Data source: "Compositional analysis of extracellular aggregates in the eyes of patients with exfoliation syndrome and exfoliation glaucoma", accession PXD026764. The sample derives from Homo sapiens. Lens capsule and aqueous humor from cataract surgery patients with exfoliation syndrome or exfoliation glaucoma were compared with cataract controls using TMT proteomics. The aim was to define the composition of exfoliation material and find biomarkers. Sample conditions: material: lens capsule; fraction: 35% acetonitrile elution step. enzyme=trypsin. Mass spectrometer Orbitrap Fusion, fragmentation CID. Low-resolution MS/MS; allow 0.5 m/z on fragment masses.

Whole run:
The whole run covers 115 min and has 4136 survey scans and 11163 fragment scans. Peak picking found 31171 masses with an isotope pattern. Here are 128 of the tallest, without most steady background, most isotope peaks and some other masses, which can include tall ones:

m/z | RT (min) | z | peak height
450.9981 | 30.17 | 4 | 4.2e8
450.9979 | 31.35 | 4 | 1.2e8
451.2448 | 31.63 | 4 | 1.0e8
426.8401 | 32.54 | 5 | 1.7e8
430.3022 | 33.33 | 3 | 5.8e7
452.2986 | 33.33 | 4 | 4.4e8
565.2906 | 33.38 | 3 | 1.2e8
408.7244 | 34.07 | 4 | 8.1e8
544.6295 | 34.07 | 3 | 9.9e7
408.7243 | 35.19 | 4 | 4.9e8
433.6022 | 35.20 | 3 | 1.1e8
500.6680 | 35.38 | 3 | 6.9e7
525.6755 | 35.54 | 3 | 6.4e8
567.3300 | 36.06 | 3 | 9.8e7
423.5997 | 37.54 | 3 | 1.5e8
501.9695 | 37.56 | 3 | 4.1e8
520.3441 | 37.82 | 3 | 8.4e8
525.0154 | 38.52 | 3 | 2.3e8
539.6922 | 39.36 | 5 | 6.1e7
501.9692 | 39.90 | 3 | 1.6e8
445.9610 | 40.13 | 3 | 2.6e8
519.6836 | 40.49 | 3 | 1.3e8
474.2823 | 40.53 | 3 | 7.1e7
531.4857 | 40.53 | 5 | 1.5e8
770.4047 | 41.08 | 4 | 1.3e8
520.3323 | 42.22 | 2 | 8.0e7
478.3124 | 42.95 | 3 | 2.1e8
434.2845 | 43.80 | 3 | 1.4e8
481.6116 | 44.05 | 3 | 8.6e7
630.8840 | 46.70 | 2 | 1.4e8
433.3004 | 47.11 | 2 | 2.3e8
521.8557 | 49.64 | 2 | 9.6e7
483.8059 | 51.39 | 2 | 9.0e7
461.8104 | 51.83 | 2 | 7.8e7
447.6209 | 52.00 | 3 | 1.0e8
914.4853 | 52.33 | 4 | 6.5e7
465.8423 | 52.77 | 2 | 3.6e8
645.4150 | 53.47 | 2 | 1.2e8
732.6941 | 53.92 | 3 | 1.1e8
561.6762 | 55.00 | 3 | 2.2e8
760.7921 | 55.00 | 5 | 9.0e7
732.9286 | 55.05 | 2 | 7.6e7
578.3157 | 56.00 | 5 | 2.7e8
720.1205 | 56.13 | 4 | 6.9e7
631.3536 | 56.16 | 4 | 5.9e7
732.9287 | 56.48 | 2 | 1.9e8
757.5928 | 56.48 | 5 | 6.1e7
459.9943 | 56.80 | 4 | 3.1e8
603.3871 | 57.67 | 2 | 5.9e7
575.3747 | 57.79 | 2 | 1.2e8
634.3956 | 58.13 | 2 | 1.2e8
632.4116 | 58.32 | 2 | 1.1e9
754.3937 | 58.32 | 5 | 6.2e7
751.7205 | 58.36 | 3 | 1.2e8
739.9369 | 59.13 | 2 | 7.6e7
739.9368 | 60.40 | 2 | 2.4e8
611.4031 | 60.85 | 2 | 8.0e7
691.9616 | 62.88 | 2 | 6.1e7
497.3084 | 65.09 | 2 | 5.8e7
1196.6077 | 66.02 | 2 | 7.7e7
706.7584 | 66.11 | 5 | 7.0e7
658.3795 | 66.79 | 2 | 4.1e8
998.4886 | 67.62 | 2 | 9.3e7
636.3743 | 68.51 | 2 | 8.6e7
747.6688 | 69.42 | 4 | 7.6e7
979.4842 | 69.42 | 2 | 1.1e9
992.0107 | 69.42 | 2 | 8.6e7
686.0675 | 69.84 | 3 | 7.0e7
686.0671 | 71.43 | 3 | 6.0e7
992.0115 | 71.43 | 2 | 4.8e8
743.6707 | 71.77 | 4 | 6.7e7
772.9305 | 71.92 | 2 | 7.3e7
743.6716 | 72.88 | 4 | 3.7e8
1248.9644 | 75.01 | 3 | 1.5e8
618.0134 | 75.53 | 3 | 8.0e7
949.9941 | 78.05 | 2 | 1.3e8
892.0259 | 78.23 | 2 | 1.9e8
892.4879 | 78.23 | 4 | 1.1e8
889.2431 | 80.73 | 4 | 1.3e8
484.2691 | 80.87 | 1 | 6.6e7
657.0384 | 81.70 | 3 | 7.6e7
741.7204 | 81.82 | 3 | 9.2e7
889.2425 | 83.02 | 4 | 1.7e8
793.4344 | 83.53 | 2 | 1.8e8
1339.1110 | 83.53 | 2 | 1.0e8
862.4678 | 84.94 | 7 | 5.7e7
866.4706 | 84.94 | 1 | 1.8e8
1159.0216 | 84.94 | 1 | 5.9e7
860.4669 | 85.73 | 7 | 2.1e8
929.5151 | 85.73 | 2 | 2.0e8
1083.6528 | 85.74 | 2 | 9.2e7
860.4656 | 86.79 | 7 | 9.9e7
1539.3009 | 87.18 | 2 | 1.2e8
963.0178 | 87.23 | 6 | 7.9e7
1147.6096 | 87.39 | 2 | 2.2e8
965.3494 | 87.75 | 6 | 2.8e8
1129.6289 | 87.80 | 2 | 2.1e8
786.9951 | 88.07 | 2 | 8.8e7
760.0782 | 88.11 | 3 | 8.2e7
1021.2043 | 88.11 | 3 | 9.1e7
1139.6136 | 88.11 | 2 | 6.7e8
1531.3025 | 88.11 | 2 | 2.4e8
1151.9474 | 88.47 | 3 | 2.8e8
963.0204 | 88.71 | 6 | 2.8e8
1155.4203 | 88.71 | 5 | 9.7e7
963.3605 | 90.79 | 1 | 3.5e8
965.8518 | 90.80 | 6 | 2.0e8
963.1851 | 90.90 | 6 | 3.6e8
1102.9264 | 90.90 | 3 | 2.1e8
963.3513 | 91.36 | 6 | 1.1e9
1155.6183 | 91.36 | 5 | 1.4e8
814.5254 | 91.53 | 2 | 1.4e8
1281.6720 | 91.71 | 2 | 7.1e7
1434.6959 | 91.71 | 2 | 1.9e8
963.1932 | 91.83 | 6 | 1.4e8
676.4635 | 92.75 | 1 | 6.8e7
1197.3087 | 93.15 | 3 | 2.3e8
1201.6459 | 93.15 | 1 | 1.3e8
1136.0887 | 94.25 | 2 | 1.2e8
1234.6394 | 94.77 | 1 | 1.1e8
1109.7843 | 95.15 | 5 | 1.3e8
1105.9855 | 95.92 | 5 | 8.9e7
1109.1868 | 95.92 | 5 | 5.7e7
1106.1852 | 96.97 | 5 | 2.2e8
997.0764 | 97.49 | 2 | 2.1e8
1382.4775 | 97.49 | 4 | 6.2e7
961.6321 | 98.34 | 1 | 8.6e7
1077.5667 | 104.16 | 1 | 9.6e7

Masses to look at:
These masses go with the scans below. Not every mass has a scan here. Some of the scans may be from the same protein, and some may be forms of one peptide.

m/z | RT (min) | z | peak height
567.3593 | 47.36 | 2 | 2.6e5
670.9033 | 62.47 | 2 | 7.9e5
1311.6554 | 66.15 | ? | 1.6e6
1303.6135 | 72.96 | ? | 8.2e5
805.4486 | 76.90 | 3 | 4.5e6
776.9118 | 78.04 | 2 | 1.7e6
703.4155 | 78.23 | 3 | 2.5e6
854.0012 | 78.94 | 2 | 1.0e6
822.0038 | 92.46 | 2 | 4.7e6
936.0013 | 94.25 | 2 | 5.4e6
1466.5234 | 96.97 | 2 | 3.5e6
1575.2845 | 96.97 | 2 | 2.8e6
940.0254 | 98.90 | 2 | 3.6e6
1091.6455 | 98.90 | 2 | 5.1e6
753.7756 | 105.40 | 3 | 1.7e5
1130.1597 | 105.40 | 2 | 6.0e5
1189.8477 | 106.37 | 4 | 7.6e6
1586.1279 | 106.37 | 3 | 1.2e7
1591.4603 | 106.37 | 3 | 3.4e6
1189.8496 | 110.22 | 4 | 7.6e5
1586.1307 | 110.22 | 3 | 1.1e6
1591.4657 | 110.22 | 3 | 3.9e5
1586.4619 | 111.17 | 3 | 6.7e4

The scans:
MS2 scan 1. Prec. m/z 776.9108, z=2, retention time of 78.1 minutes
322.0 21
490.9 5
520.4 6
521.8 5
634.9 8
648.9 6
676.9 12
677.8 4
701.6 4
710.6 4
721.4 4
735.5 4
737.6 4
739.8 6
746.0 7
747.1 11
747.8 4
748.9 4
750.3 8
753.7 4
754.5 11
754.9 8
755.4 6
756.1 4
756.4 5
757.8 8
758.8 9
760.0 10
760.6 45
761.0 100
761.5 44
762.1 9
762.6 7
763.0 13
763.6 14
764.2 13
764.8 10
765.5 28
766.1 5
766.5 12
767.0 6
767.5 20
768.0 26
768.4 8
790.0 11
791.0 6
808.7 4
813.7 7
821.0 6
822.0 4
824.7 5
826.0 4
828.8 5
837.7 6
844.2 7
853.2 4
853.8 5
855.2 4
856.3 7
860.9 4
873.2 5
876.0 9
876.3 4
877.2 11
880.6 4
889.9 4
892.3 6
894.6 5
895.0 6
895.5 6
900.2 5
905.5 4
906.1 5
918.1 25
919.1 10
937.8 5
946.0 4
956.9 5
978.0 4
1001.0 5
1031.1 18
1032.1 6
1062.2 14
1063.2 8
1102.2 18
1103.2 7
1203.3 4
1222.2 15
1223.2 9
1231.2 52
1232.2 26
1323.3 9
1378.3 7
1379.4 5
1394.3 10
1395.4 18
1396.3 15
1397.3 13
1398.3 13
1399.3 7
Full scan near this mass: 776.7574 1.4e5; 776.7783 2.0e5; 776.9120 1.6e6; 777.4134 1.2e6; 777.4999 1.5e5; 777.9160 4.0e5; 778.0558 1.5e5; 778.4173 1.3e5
Assignments:
322.0 y2 +FR
521.8 y4 +AE
634.9 y5 +L
763.0 y6 +Q
876.0 y7 +L
1062.2 y8 +W
1222.2 y9 +C(+57.02)
490.9 b2 +(+229.16)-TC(+57.02)
676.9 b3 +W
790.0 b4 +L
918.1 b5 +Q
1031.1 b6 +L
1102.2 b7 +A
1231.2 b8 +E
1378.3 b9 +F
648.9 a3
1203.3 a8
767.5 parent-H2O²⁺
677.8 b3 isotope
791.0 b4 isotope
919.1 b5 isotope
1032.1 b6 isotope
1063.2 y8 isotope
1103.2 b7 isotope
1223.2 y9 isotope
1232.2 b8 isotope
1379.4 b9 isotope
Peptide call: (+229.16)-TC(+57.02)WLQLAEFR, 0.99

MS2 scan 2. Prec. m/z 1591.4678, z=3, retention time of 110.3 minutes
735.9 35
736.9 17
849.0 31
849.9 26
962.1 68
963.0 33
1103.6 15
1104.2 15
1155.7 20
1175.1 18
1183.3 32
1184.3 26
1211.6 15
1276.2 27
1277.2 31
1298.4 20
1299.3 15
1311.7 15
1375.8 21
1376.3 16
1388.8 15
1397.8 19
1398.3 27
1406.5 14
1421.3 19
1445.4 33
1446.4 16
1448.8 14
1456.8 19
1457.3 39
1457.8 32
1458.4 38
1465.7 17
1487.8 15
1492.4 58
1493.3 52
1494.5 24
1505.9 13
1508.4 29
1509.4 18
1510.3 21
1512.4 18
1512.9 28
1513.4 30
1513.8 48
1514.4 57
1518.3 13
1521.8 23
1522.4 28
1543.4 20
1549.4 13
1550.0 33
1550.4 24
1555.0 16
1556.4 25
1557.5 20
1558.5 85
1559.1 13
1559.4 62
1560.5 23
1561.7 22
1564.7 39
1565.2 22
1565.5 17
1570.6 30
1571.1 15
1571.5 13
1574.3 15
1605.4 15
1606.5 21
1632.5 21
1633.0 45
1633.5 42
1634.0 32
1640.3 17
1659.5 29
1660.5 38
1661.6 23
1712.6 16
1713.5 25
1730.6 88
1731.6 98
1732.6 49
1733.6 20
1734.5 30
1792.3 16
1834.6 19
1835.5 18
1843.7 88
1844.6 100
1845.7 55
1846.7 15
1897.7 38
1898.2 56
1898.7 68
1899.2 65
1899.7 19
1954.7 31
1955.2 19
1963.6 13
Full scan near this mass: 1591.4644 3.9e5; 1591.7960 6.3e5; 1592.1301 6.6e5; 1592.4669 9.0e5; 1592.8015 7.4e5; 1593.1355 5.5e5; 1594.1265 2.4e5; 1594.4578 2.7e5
Assignments:
962.1 y8
1276.2 y11 +TNV
1492.4 y13 +SE
1605.4 y14 +I
1733.6 y15 +Q
1834.6 y16 +T
1521.8 y26²⁺
1183.3 b8
1298.4 b9 +D
1445.4 b10 +F
1558.5 b11 +L
1659.5 b12 +T
1730.6 b13 +A
1843.7 b14 +L
1712.6 b13-H2O
963.0 y8 isotope
1184.3 b8 isotope
1299.3 b9 isotope
1446.4 b10 isotope
1493.3 y13 isotope
1731.6 b13 isotope
1835.5 y16 isotope
1844.6 b14 isotope
Peptide call: (+229.16)-LDNLQQEIDFLTALYQAELSQM(+15.99)QTQISETNVILSMDNNR, 0.75 / (+229.16)-LDNLQQEIDFLTALYQAELSQMQTQISETNVILSM(+15.99)DNNR, 0.15
Localization is not certain.

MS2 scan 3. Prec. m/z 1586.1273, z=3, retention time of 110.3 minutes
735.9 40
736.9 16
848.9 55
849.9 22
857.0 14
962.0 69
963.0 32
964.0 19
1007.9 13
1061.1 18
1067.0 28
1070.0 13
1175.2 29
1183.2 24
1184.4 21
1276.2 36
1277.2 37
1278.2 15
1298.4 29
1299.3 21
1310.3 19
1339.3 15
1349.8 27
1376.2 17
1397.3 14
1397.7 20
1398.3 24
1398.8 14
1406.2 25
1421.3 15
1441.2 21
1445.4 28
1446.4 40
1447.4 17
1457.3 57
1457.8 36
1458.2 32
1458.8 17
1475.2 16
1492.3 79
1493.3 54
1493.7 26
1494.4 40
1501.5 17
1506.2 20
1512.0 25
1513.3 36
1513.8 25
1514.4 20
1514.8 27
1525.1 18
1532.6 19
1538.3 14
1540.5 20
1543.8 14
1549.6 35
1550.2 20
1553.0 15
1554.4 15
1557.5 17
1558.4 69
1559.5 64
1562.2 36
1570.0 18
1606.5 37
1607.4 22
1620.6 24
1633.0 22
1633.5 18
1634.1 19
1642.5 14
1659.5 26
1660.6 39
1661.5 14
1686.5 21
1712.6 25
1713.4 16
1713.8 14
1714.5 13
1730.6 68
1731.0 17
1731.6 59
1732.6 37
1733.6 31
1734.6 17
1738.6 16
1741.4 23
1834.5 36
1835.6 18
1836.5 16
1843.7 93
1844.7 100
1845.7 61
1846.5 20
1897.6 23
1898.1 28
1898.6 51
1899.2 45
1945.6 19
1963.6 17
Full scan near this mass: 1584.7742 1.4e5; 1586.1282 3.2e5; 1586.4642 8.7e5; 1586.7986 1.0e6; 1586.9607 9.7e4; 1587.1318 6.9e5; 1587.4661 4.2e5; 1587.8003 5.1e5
Assignments:
735.9 y6
962.0 y8 +IL
1061.1 y9 +V
1175.2 y10 +N
1276.2 y11 +T
1492.3 y13 +SE
1834.5 y16 +TQI
1457.3 y25²⁺
1513.3 y26²⁺ +L
1298.4 b9
1445.4 b10 +F
1558.4 b11 +L
1659.5 b12 +T
1730.6 b13 +A
1397.7 b22²⁺
1512.0 b24²⁺ +QT
1633.0 b26²⁺ +QI
1897.6 b31²⁺
1642.5 b12-NH3
1712.6 b13-H2O
1843.7 b14 or y32²⁺
736.9 y6 isotope
963.0 y8 isotope
1299.3 b9 isotope
1493.3 y13 isotope
1559.5 b11 isotope
1713.4 b13-H2O isotope
1835.6 y16 isotope
Peptide call: (+229.16)-LDNLQQEIDFLTALYQAELSQMQTQISETNVILSMDNNR, 0.90

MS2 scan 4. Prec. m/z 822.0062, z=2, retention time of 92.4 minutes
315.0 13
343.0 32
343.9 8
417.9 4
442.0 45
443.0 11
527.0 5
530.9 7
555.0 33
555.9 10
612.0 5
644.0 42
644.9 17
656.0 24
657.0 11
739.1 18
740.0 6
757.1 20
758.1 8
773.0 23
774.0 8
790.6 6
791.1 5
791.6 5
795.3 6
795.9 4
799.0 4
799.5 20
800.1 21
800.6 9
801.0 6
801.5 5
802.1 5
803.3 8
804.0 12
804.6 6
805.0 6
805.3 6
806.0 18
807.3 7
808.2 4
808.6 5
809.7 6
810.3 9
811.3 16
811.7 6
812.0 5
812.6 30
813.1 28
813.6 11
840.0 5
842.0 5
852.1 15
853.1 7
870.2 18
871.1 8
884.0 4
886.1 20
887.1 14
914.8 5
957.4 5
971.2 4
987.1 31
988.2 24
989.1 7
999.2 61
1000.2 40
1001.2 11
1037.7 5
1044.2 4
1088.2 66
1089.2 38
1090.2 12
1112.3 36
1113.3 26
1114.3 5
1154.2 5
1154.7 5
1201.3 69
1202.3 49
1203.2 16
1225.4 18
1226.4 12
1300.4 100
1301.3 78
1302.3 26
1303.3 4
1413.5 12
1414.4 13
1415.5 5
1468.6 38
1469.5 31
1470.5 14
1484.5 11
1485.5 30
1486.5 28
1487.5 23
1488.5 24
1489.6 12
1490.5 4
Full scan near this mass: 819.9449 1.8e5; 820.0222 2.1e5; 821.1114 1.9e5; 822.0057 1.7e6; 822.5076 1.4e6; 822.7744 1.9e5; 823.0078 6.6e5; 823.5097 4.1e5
Assignments:
417.9 y3 +QDR
530.9 y4 +I
644.0 y5 +I
773.0 y6 +E
886.1 y7 +L
987.1 y8 +T
1088.2 y9 +T
1201.3 y10 +L
1300.4 y11 +V
343.0 b1 +(+229.16)-I
442.0 b2 +V
555.0 b3 +L
656.0 b4 +T
757.1 b5 +T
870.2 b6 +L
999.2 b7 +E
1112.3 b8 +I
1225.4 b9 +I
1468.6 b11 +QD
739.1 b5-H2O
852.1 b6-H2O
315.0 a1
527.0 a3
812.6 parent-H2O²⁺
443.0 b2 isotope
555.9 b3 isotope
644.9 y5 isotope
657.0 b4 isotope
758.1 b5 isotope
774.0 y6 isotope
853.1 b6-H2O isotope
871.1 b6 isotope
887.1 y7 isotope
988.2 y8 isotope
1000.2 b7 isotope
1089.2 y9 isotope
1113.3 b8 isotope
1202.3 y10 isotope
1226.4 b9 isotope
1301.3 y11 isotope
1469.5 b11 isotope
Peptide call: (+229.16)-IVLTTLEIIQDR, 0.90

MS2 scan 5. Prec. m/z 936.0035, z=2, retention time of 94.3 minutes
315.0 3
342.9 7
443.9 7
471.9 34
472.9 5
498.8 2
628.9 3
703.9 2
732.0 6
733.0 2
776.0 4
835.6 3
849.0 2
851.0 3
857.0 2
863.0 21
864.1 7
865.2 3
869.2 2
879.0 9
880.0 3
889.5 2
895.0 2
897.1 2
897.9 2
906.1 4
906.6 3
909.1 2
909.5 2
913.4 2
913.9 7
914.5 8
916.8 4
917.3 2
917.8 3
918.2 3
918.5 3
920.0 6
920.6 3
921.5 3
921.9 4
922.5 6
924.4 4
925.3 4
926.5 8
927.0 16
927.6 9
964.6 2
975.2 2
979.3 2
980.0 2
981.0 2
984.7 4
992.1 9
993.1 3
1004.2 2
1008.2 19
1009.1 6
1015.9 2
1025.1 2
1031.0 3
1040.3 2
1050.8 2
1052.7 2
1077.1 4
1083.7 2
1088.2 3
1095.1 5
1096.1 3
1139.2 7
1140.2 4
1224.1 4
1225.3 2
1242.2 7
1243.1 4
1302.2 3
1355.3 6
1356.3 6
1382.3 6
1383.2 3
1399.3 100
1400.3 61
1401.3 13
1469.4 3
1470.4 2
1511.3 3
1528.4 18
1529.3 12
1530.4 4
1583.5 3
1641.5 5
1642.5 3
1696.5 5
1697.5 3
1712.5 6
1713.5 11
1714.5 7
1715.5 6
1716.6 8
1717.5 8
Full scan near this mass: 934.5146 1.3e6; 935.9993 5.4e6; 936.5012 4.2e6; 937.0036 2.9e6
Assignments:
628.9 y5
776.0 y6 +F
863.0 y7 +S
992.1 y8 +E
1139.2 y9 +F
1302.2 y10 +Y
1399.3 y11 +P
1528.4 y12 +E
342.9 b1 +(+229.16)-L
471.9 b2 +E
732.0 b4 +PY
879.0 b5 +F
1008.2 b6 +E
1095.1 b7 +S
1242.2 b8 +F
1355.3 b9 +I
1469.4 b10 +N
1583.5 b11 +N
1696.5 b12 +L
975.2 y8-NH3
1382.3 y11-NH3
1511.3 y12-NH3
1077.1 b7-H2O
443.9 a2
851.0 a5
927.6 parent-NH3²⁺
472.9 b2 isotope
733.0 b4 isotope
864.1 y7 isotope
880.0 b5 isotope
993.1 y8 isotope
1009.1 b6 isotope
1096.1 b7 isotope
1140.2 y9 isotope
1243.1 b8 isotope
1356.3 b9 isotope
1383.2 y11-NH3 isotope
1400.3 y11 isotope
1470.4 b10 isotope
1529.3 y12 isotope
1697.5 b12 isotope
Peptide call: (+229.16)-LEPYFESFINNLR, 0.99

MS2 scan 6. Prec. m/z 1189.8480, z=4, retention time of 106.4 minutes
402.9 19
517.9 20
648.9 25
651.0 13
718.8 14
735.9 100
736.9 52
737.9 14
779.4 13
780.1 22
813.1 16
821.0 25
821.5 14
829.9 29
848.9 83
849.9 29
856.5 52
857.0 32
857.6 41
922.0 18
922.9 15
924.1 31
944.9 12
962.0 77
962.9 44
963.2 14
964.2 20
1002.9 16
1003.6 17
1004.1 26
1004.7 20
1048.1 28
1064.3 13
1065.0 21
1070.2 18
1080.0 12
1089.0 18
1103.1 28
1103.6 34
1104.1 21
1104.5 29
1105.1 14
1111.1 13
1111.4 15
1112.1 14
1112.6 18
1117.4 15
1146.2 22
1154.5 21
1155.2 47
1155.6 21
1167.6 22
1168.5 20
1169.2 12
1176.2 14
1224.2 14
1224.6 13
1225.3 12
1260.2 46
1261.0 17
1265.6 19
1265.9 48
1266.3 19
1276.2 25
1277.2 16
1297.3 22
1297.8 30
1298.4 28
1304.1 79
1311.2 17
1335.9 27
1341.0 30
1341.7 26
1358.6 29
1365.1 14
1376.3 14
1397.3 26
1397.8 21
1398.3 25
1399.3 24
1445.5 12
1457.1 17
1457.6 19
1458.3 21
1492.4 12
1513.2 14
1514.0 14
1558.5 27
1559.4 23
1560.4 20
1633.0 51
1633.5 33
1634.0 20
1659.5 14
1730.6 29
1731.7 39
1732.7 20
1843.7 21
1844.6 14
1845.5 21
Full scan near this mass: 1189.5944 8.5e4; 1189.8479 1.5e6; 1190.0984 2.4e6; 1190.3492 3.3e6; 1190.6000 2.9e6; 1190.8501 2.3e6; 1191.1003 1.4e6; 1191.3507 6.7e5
The same neutral mass as scan 3, in a different charge state, but 4 min earlier. Shared peaks include scan 3's b13, b22²⁺, b26²⁺, y6, y8, y11, y13 and y25²⁺.
Assignments:
402.9 y3 +NNR
517.9 y4 +D
648.9 y5 +M
735.9 y6 +S
848.9 y7 +L
962.0 y8 +I
1276.2 y11 +TNV
1492.4 y13 +SE
1111.4 y19²⁺
1155.2 y20²⁺ +S
1311.2 y23²⁺ +AEL
1457.1 y25²⁺ +YQ
813.1 b5
1070.2 b7 +QE
1298.4 b9 +ID
1445.5 b10 +F
1558.5 b11 +L
1659.5 b12 +T
1730.6 b13 +A
1224.6 b19²⁺
1397.3 b22²⁺ +SQM
1633.0 b26²⁺
924.1 b6-NH3
1731.7 b28-H2O²⁺
1843.7 b14 or y32²⁺
736.9 y6 isotope
849.9 y7 isotope
962.9 y8 isotope
1277.2 y11 isotope
1559.4 b11 isotope
Peptide call: (+229.16)-LDNLQQEIDFLTALYQAELSQMQTQISETNVILSMDNNR, 0.99

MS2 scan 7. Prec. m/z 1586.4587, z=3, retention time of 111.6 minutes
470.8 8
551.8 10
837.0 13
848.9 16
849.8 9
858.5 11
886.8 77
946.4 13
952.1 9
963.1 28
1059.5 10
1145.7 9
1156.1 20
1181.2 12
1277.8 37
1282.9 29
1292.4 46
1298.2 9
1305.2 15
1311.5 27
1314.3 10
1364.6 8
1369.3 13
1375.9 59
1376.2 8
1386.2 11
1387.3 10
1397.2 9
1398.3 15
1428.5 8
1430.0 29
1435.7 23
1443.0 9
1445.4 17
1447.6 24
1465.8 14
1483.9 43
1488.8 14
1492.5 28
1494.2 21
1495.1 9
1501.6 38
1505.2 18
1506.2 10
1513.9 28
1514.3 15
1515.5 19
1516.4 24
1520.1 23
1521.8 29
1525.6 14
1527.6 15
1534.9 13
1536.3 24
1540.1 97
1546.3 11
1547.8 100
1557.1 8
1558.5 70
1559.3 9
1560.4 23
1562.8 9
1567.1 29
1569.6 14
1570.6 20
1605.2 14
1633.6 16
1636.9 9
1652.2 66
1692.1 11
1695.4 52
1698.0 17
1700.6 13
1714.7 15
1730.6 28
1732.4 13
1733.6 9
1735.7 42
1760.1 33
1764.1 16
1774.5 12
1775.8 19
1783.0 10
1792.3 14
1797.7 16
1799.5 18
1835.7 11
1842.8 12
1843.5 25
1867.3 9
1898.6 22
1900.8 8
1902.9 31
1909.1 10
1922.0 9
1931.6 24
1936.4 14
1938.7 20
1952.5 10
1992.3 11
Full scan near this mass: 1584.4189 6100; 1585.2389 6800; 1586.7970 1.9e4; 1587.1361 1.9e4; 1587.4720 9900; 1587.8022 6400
Assignments: none
Peptide call: not identified

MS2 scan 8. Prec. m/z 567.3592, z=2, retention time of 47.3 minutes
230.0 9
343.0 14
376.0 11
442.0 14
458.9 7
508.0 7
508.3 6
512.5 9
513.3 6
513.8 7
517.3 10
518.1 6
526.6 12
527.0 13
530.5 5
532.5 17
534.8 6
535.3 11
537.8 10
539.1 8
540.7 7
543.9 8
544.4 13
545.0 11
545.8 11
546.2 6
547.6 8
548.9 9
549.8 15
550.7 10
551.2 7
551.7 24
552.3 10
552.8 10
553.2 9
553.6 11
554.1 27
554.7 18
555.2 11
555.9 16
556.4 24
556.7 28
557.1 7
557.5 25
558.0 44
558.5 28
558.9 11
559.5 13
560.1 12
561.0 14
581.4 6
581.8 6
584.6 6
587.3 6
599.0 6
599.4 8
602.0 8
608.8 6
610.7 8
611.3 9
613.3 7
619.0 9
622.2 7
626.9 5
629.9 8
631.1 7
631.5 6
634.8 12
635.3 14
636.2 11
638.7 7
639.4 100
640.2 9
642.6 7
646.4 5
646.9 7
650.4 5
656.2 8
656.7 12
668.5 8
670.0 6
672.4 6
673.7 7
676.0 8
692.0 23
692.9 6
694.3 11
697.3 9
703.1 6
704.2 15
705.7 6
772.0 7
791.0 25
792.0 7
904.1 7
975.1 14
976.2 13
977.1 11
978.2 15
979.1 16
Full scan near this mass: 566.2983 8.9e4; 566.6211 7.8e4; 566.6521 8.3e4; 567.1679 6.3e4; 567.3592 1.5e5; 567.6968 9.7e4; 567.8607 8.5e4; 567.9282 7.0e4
Assignments: none
Peptide call: none found

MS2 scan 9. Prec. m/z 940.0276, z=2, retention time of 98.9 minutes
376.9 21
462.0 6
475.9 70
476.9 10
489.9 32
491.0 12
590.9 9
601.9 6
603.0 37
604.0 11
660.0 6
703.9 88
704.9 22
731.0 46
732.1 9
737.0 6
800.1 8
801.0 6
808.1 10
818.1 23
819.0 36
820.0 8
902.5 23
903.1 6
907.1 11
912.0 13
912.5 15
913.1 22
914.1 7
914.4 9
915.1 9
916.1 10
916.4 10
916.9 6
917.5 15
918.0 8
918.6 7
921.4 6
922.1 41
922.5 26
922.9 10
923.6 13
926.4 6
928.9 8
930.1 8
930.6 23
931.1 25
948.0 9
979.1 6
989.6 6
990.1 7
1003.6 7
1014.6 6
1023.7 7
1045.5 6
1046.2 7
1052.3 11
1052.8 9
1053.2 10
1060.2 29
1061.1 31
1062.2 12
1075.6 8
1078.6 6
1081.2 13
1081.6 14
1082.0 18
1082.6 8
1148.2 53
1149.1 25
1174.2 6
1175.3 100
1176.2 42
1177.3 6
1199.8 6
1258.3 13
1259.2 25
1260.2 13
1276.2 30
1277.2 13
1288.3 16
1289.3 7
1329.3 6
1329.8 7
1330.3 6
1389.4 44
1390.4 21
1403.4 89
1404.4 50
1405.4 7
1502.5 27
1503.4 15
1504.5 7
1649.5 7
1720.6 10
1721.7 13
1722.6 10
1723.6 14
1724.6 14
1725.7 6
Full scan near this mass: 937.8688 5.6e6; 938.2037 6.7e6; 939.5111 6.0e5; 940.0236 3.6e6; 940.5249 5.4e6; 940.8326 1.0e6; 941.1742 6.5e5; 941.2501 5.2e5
Assignments:
475.9 y4
590.9 y5 +D
703.9 y6 +L
819.0 y7 +D
948.0 y8 +E
1061.1 y9 +L
1148.2 y10 +S
1276.2 y11 +Q
1389.4 y12 +L
1502.5 y13 +L
376.9 b1 +(+229.16)-F
489.9 b2 +L
603.0 b3 +L
731.0 b4 +Q
818.1 b5 +S
1060.2 b7 +LE
1175.3 b8 +D
1288.3 b9 +L
1403.4 b10 +D
1504.5 b11 +T
1258.3 y11-H2O
1259.2 y11-NH3
800.1 b5-H2O
913.1 b6-H2O
462.0 a2
903.1 a6
930.6 parent-H2O²⁺
476.9 y4 isotope
491.0 b2 isotope
604.0 b3 isotope
704.9 y6 isotope
732.1 b4 isotope
820.0 y7 isotope
1062.2 y9 isotope
1149.1 y10 isotope
1176.2 b8 isotope
1260.2 y11-NH3 isotope
1277.2 y11 isotope
1289.3 b9 isotope
1390.4 y12 isotope
1404.4 b10 isotope
1503.4 y13 isotope
Peptide call: (+229.16)-FLLQSLEDLDTSLR, 0.99

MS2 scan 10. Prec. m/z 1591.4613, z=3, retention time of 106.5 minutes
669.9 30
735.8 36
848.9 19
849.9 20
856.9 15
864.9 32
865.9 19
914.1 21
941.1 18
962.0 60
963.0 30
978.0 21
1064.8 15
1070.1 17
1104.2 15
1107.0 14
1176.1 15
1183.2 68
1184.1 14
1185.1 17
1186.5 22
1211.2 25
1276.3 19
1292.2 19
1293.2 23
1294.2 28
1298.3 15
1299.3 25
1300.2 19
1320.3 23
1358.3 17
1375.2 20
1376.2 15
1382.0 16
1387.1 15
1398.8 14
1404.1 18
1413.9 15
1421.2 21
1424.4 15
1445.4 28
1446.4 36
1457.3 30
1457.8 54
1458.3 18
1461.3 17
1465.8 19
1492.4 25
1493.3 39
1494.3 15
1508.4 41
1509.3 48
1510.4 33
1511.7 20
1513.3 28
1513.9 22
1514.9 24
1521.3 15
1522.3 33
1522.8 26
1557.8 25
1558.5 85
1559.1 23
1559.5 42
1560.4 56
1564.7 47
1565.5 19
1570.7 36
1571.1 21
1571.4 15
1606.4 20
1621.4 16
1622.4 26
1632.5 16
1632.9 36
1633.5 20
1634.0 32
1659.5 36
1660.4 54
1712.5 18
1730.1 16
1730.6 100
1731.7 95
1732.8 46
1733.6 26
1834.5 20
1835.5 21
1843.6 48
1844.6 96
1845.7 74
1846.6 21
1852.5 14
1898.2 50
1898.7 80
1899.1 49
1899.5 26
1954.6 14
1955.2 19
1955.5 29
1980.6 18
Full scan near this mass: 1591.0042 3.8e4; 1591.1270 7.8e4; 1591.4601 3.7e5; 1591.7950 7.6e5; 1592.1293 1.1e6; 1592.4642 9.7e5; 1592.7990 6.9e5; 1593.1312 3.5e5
Against scan 6, this peptide measures about 16.00 Da heavier. Recurring here: scan 6's b7, b9, b10, b11, b12, b13 and b26²⁺. Moved by the same mass: scan 6's y7 to 864.9, y8 to 978.0, y11 to 1292.2, y13 to 1508.4.
Assignments:
864.9 y7
978.0 y8 +I
1292.2 y11 +TNV
1421.2 y12 +E
1508.4 y13 +S
1621.4 y14 +I
1521.3 y26²⁺
1980.6 y34²⁺
941.1 b6
1070.1 b7 +E
1183.2 b8 +I
1298.3 b9 +D
1445.4 b10 +F
1558.5 b11 +L
1659.5 b12 +T
1730.6 b13 +A
1843.6 b14 +L
1461.3 b23²⁺
1632.9 b26²⁺ +TQI
1898.2 b31²⁺
1954.6 b32²⁺ +I
1712.5 b13-H2O
865.9 y7 isotope
1184.1 b8 isotope
1731.7 b13 isotope
Peptide call: (+229.16)-LDNLQQEIDFLTALYQAELSQMQTQISETNVILSM(+15.99)DNNR, 0.85 / (+229.16)-LDNLQQEIDFLTALYQAELSQM(+15.99)QTQISETNVILSMDNNR, 0.05
Localization is not certain.

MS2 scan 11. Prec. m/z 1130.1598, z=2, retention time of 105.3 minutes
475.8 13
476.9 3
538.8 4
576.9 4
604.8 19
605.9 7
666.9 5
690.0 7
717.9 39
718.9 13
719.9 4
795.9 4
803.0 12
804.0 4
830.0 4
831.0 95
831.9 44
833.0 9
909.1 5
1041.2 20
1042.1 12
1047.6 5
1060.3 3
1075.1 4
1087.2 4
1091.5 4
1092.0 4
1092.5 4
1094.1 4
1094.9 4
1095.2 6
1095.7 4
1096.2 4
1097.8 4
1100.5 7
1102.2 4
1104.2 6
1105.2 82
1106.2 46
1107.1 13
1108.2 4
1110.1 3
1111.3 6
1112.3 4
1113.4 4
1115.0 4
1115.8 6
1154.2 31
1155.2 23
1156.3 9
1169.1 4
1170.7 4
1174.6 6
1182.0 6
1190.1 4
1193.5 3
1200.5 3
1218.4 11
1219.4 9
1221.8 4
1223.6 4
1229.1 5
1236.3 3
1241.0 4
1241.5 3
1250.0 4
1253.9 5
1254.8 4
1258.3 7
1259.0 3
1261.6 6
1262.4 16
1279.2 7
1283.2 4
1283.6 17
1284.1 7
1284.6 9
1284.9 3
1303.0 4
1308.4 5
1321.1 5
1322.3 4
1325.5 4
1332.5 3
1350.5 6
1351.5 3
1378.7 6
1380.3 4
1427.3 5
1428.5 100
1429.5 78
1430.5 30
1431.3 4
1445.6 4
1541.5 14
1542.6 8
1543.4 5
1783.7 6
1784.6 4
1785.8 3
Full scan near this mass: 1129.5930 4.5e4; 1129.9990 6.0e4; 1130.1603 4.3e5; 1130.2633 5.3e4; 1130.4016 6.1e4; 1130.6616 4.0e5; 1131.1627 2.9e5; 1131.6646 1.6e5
Assignments:
538.8 y2 +YK(+229.16)
666.9 y3 +Q
909.1 y5 +LE
1105.2 y7 +PV
1218.4 y8 +I
1428.5 y10 +PL
1541.5 y11 +L
1783.7 y13 +EL
475.8 b2 +(+229.16)-MD
604.8 b3 +E
717.9 b4 +L
831.0 b5 +L
1041.2 b7 +PL
1154.2 b8 +I
1350.5 b10 +PV
1332.5 b10-H2O
1445.6 b11-H2O
576.9 a3
690.0 a4
803.0 a5
476.9 b2 isotope
605.9 b3 isotope
718.9 b4 isotope
831.9 b5 isotope
1042.1 b7 isotope
1106.2 y7 isotope
1155.2 b8 isotope
1219.4 y8 isotope
1351.5 b10 isotope
1429.5 y10 isotope
1542.6 y11 isotope
1784.6 y13 isotope
Peptide call: (+229.16)-MDELLPLIPVLEQYK(+229.16), 0.85 / none of these, 0.15

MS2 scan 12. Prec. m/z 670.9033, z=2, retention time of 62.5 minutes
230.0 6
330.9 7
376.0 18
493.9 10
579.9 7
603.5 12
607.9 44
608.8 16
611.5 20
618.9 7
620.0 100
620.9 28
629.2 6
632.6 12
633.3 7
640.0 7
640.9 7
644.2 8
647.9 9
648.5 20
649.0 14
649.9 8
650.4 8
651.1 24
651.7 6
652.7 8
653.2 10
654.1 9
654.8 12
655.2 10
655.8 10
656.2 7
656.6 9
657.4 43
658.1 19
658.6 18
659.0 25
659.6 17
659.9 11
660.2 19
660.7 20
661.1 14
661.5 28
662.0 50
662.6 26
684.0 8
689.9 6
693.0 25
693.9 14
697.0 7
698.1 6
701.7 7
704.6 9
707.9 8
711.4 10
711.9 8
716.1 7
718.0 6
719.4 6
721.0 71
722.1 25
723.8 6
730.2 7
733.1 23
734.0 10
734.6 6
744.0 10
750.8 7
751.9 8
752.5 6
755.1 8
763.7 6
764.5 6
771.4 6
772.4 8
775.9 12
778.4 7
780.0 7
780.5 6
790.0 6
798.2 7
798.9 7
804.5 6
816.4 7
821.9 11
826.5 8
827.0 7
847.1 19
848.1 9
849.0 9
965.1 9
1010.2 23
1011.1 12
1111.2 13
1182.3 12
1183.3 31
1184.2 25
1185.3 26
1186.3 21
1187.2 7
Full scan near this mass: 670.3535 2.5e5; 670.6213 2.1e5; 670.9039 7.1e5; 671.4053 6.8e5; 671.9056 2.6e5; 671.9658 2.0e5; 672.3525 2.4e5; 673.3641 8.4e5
Assignments:
376.0 y1 +K(+229.16)
620.0 y3 +PF
733.1 y4 +L
847.1 y5 +N
1010.2 y6 +Y
330.9 b1 +(+229.16)-T
493.9 b2 +Y
607.9 b3 +N
721.0 b4 +L
965.1 b6 +PF
716.1 y4-NH3
579.9 a3
662.0 parent-H2O²⁺
608.8 b3 isotope
620.9 y3 isotope
722.1 b4 isotope
734.0 y4 isotope
848.1 y5 isotope
1011.1 y6 isotope
Peptide call: (+229.16)-TYNLPFK(+229.16), 0.85 / none of these, 0.15

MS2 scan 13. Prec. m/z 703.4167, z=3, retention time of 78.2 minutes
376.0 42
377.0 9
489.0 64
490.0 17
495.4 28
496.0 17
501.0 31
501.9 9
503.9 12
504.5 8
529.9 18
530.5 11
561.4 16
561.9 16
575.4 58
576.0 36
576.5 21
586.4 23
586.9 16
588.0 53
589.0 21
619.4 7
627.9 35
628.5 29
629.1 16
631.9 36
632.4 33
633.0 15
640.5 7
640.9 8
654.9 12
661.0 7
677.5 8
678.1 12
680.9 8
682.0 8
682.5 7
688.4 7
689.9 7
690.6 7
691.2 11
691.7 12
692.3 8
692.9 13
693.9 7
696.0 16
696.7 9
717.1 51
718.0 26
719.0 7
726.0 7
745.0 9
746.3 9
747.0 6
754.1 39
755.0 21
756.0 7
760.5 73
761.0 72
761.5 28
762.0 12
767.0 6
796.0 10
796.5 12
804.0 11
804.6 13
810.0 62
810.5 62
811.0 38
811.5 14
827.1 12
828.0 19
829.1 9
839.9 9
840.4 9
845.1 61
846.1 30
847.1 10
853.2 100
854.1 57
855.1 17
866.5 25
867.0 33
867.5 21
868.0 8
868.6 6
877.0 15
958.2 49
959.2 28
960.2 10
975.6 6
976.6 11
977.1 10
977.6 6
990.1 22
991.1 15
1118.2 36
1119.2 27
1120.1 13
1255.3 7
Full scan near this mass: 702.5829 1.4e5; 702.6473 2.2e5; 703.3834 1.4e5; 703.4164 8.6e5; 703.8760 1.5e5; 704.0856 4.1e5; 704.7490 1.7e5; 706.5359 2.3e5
Assignments:
376.0 y1 +K(+229.16)
489.0 y2 +L
588.0 y3 +V
717.1 y4 +E
845.1 y5 +Q
958.2 y6 +L
1118.2 y7 +C(+57.02)
1255.3 y8 +H
627.9 y8²⁺
677.5 y9²⁺ +V
804.6 y12²⁺ +PGV
501.0 b3 +(+229.16)-SAL
754.1 b6 +PGV
853.2 b7 +V
990.1 b8 +H
495.4 b8²⁺
575.4 b9²⁺ +C(+57.02)
631.9 b10²⁺ +L
696.0 b11²⁺ +Q
760.5 b12²⁺ +E
810.0 b13²⁺ +V
867.0 b14²⁺ +L
377.0 y1 isotope
490.0 y2 isotope
501.9 b3 isotope
589.0 y3 isotope
718.0 y4 isotope
755.0 b6 isotope
846.1 y5 isotope
854.1 b7 isotope
959.2 y6 isotope
991.1 b8 isotope
1119.2 y7 isotope
Peptide call: (+229.16)-SALPGVVHC(+57.02)LQEVLK(+229.16), 0.99

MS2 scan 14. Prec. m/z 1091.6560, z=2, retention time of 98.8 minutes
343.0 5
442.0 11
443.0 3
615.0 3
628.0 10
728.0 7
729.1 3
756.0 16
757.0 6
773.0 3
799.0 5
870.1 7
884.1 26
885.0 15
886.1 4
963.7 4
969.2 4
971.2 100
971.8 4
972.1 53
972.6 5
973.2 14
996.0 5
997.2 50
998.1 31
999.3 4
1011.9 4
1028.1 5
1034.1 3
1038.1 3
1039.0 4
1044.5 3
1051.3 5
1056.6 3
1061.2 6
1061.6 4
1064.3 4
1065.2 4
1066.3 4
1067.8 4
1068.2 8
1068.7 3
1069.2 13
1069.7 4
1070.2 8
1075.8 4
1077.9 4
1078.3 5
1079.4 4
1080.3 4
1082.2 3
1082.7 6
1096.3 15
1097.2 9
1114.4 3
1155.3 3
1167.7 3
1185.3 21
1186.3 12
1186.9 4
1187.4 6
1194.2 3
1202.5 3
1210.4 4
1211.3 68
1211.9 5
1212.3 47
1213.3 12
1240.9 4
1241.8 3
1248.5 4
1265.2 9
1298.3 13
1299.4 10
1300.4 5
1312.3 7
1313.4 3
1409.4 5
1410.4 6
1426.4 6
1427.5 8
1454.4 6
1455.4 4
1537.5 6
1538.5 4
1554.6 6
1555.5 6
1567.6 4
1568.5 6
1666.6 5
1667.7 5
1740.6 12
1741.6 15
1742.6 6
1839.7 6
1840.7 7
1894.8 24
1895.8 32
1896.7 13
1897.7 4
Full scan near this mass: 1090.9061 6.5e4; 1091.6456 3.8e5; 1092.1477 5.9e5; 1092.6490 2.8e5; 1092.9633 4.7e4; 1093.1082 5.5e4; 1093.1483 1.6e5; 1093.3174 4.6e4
Assignments:
615.0 y5
799.0 y7 +AL
870.1 y8 +A
971.2 y9 +T
1185.3 y11 +VD
1298.3 y12 +L
1554.6 y14 +QQ
1740.6 y15 +W
1839.7 y16 +V
343.0 b1 +(+229.16)-L
442.0 b2 +V
628.0 b3 +W
756.0 b4 +Q
884.1 b5 +Q
997.2 b6 +L
1096.3 b7 +V
1211.3 b8 +D
1312.3 b9 +T
1454.4 b11 +AA
1567.6 b12 +L
1666.6 b13 +V
1894.8 b15 +ID
1069.2 y10-NH3
1409.4 y13-NH3
1537.5 y14-NH3
1078.3 b7-H2O
1194.2 b8-NH3
969.2 a6
1068.2 y10-H2O or a7
1082.2 parent-H2O²⁺
443.0 b2 isotope
757.0 b4 isotope
885.0 b5 isotope
998.1 b6 isotope
1097.2 b7 isotope
1186.3 y11 isotope
1299.4 y12 isotope
1313.4 b9 isotope
1455.4 b11 isotope
1538.5 y14-NH3 isotope
1555.5 y14 isotope
1667.7 b13 isotope
1741.6 y15 isotope
1840.7 y16 isotope
1895.8 b15 isotope
Peptide call: (+229.16)-LVWQQLVDTAALVIDLR, 0.90

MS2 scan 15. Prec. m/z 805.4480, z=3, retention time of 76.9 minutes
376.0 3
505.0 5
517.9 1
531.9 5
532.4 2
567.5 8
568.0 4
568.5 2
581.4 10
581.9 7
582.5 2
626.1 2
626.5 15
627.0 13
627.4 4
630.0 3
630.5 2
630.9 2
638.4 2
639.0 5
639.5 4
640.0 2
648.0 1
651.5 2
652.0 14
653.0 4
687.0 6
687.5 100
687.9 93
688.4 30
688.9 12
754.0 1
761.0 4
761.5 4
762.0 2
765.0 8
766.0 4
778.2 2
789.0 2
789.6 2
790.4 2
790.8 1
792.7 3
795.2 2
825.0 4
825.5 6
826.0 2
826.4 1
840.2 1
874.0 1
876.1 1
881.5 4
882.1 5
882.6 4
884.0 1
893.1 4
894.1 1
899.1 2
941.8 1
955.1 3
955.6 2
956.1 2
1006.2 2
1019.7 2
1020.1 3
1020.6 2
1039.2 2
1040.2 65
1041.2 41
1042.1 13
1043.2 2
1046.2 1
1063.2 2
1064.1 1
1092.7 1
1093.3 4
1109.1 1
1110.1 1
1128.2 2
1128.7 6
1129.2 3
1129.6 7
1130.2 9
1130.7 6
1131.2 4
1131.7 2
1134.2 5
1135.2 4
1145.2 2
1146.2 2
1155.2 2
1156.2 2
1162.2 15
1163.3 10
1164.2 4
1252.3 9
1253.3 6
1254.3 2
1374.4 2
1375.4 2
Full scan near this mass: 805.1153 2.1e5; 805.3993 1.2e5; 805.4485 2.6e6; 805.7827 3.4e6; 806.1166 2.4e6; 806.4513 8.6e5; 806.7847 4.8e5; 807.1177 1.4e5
Assignments:
376.0 y1 +K(+229.16)
505.0 y2 +E
652.0 y3 +F
765.0 y4 +L
893.1 y5 +Q
1040.2 y6 +F
1155.2 y7 +N(+0.98)
1252.3 y8 +P
626.5 y8²⁺
531.9 b8²⁺
1162.2 b9 +V
581.4 b9²⁺
687.5 b11²⁺ +PN(+0.98)
653.0 y3 isotope
766.0 y4 isotope
894.1 y5 isotope
1041.2 y6 isotope
1163.3 b9 isotope
1253.3 y8 isotope
Peptide call: (+229.16)-YVRPGGGFVPN(+0.98)FQLFEK(+229.16), 0.95

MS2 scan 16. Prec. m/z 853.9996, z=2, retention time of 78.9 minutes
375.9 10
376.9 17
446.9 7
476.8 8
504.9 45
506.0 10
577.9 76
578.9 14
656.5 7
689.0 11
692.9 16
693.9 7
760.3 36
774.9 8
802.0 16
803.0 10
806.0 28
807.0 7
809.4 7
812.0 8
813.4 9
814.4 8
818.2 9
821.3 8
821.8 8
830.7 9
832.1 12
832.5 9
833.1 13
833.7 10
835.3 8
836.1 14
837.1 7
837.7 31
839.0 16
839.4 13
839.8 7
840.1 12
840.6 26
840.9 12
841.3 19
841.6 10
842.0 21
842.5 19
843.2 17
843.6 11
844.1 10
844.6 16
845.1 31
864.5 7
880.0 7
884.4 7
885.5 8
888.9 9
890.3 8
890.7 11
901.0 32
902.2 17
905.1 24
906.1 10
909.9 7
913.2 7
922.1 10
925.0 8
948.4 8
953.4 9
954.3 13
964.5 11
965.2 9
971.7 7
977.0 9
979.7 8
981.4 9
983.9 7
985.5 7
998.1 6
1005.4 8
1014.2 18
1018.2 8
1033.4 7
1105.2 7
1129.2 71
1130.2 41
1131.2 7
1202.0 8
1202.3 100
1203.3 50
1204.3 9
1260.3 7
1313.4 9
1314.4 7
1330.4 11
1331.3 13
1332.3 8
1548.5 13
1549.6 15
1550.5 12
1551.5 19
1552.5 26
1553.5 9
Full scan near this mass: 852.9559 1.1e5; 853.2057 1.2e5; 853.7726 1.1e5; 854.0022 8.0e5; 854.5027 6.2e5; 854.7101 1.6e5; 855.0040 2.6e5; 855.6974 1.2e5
Assignments:
375.9 y1 +K(+229.16)
446.9 y2 +A
577.9 y3 +M
692.9 y4 +D
806.0 y5 +L
905.1 y6 +V
1018.2 y7 +L
1105.2 y8 +S
1202.3 y9 +P
1330.4 y10 +Q
376.9 b1 +(+229.16)-F
504.9 b2 +Q
689.0 b4 +PS
802.0 b5 +L
901.0 b6 +V
1014.2 b7 +L
1129.2 b8 +D
1260.3 b9 +M
1331.3 b10 +A
656.5 y10-H2O²⁺
476.8 a2
1313.4 b10-H2O or y10-NH3
844.6 parent-H2O²⁺
506.0 b2 isotope
578.9 y3 isotope
693.9 y4 isotope
803.0 b5 isotope
807.0 y5 isotope
902.2 b6 isotope
906.1 y6 isotope
1130.2 b8 isotope
1203.3 y9 isotope
1332.3 b10 isotope
Peptide call: (+229.16)-FQPSLVLDMAK(+229.16), 0.99

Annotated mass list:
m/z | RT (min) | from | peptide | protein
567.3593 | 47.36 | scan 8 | no label | -
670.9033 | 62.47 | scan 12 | (+229.16)-TYNLPFK(+229.16) | OLFM3
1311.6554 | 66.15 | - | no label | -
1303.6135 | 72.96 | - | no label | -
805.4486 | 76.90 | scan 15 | (+229.16)-YVRPGGGFVPN(+0.98)FQLFEK(+229.16) | GPX3
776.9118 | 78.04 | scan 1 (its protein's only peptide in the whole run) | (+229.16)-TC(+57.02)WLQLAEFR | WNT8A (or a close relative) (rests on one peptide)
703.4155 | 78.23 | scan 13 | (+229.16)-SALPGVVHC(+57.02)LQEVLK(+229.16) | RBP3
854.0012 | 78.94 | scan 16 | (+229.16)-FQPSLVLDMAK(+229.16) | RBP3
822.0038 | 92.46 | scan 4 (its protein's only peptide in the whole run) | (+229.16)-IVLTTLEIIQDR | EXT1 (rests on one peptide)
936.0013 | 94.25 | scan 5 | (+229.16)-LEPYFESFINNLR | KRT1 (or a close relative), a contaminant
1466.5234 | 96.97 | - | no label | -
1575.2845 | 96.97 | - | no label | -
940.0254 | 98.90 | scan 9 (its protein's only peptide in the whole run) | (+229.16)-FLLQSLEDLDTSLR | CRY2 (rests on one peptide)
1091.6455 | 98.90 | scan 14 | (+229.16)-LVWQQLVDTAALVIDLR | RBP3
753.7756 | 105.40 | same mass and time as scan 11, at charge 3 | (+229.16)-MDELLPLIPVLEQYK(+229.16) | OLFM3
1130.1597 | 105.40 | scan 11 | (+229.16)-MDELLPLIPVLEQYK(+229.16) | OLFM3
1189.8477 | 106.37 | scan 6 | (+229.16)-LDNLQQEIDFLTALYQAELSQMQTQISETNVILSMDNNR | KRT1 (or a close relative), a contaminant
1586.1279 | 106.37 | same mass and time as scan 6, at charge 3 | (+229.16)-LDNLQQEIDFLTALYQAELSQMQTQISETNVILSMDNNR | KRT1 (or a close relative), a contaminant
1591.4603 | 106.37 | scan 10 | (+229.16)-LDNLQQEIDFLTALYQAELSQMQTQISETNVILSM(+15.99)DNNR (site uncertain) | KRT1 (or a close relative), a contaminant
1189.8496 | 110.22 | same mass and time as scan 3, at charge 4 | (+229.16)-LDNLQQEIDFLTALYQAELSQMQTQISETNVILSMDNNR | KRT1 (or a close relative), a contaminant
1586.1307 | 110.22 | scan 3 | (+229.16)-LDNLQQEIDFLTALYQAELSQMQTQISETNVILSMDNNR | KRT1 (or a close relative), a contaminant
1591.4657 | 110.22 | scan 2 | (+229.16)-LDNLQQEIDFLTALYQAELSQM(+15.99)QTQISETNVILSMDNNR (site uncertain) | KRT1 (or a close relative), a contaminant
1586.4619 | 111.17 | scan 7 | no label | -

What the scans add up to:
- Scans 2, 3, 5, 6 and 10: 2 peptides of Keratin, type II cytoskeletal 1 (KRT1, P04264), a common contaminant. These scans cover residues 227-239 and 305-343 of its 644 residues.
- Scans 11 and 12: 2 peptides of Noelin-3 (OLFM3, Q96PB7). These scans cover residues 150-164 and 283-289 of its 478 residues.
- Scans 13, 14 and 16: 3 peptides of Retinol-binding protein 3 (RBP3, P10745). These scans cover residues 23-33, 324-338 and 767-783 of its 1247 residues.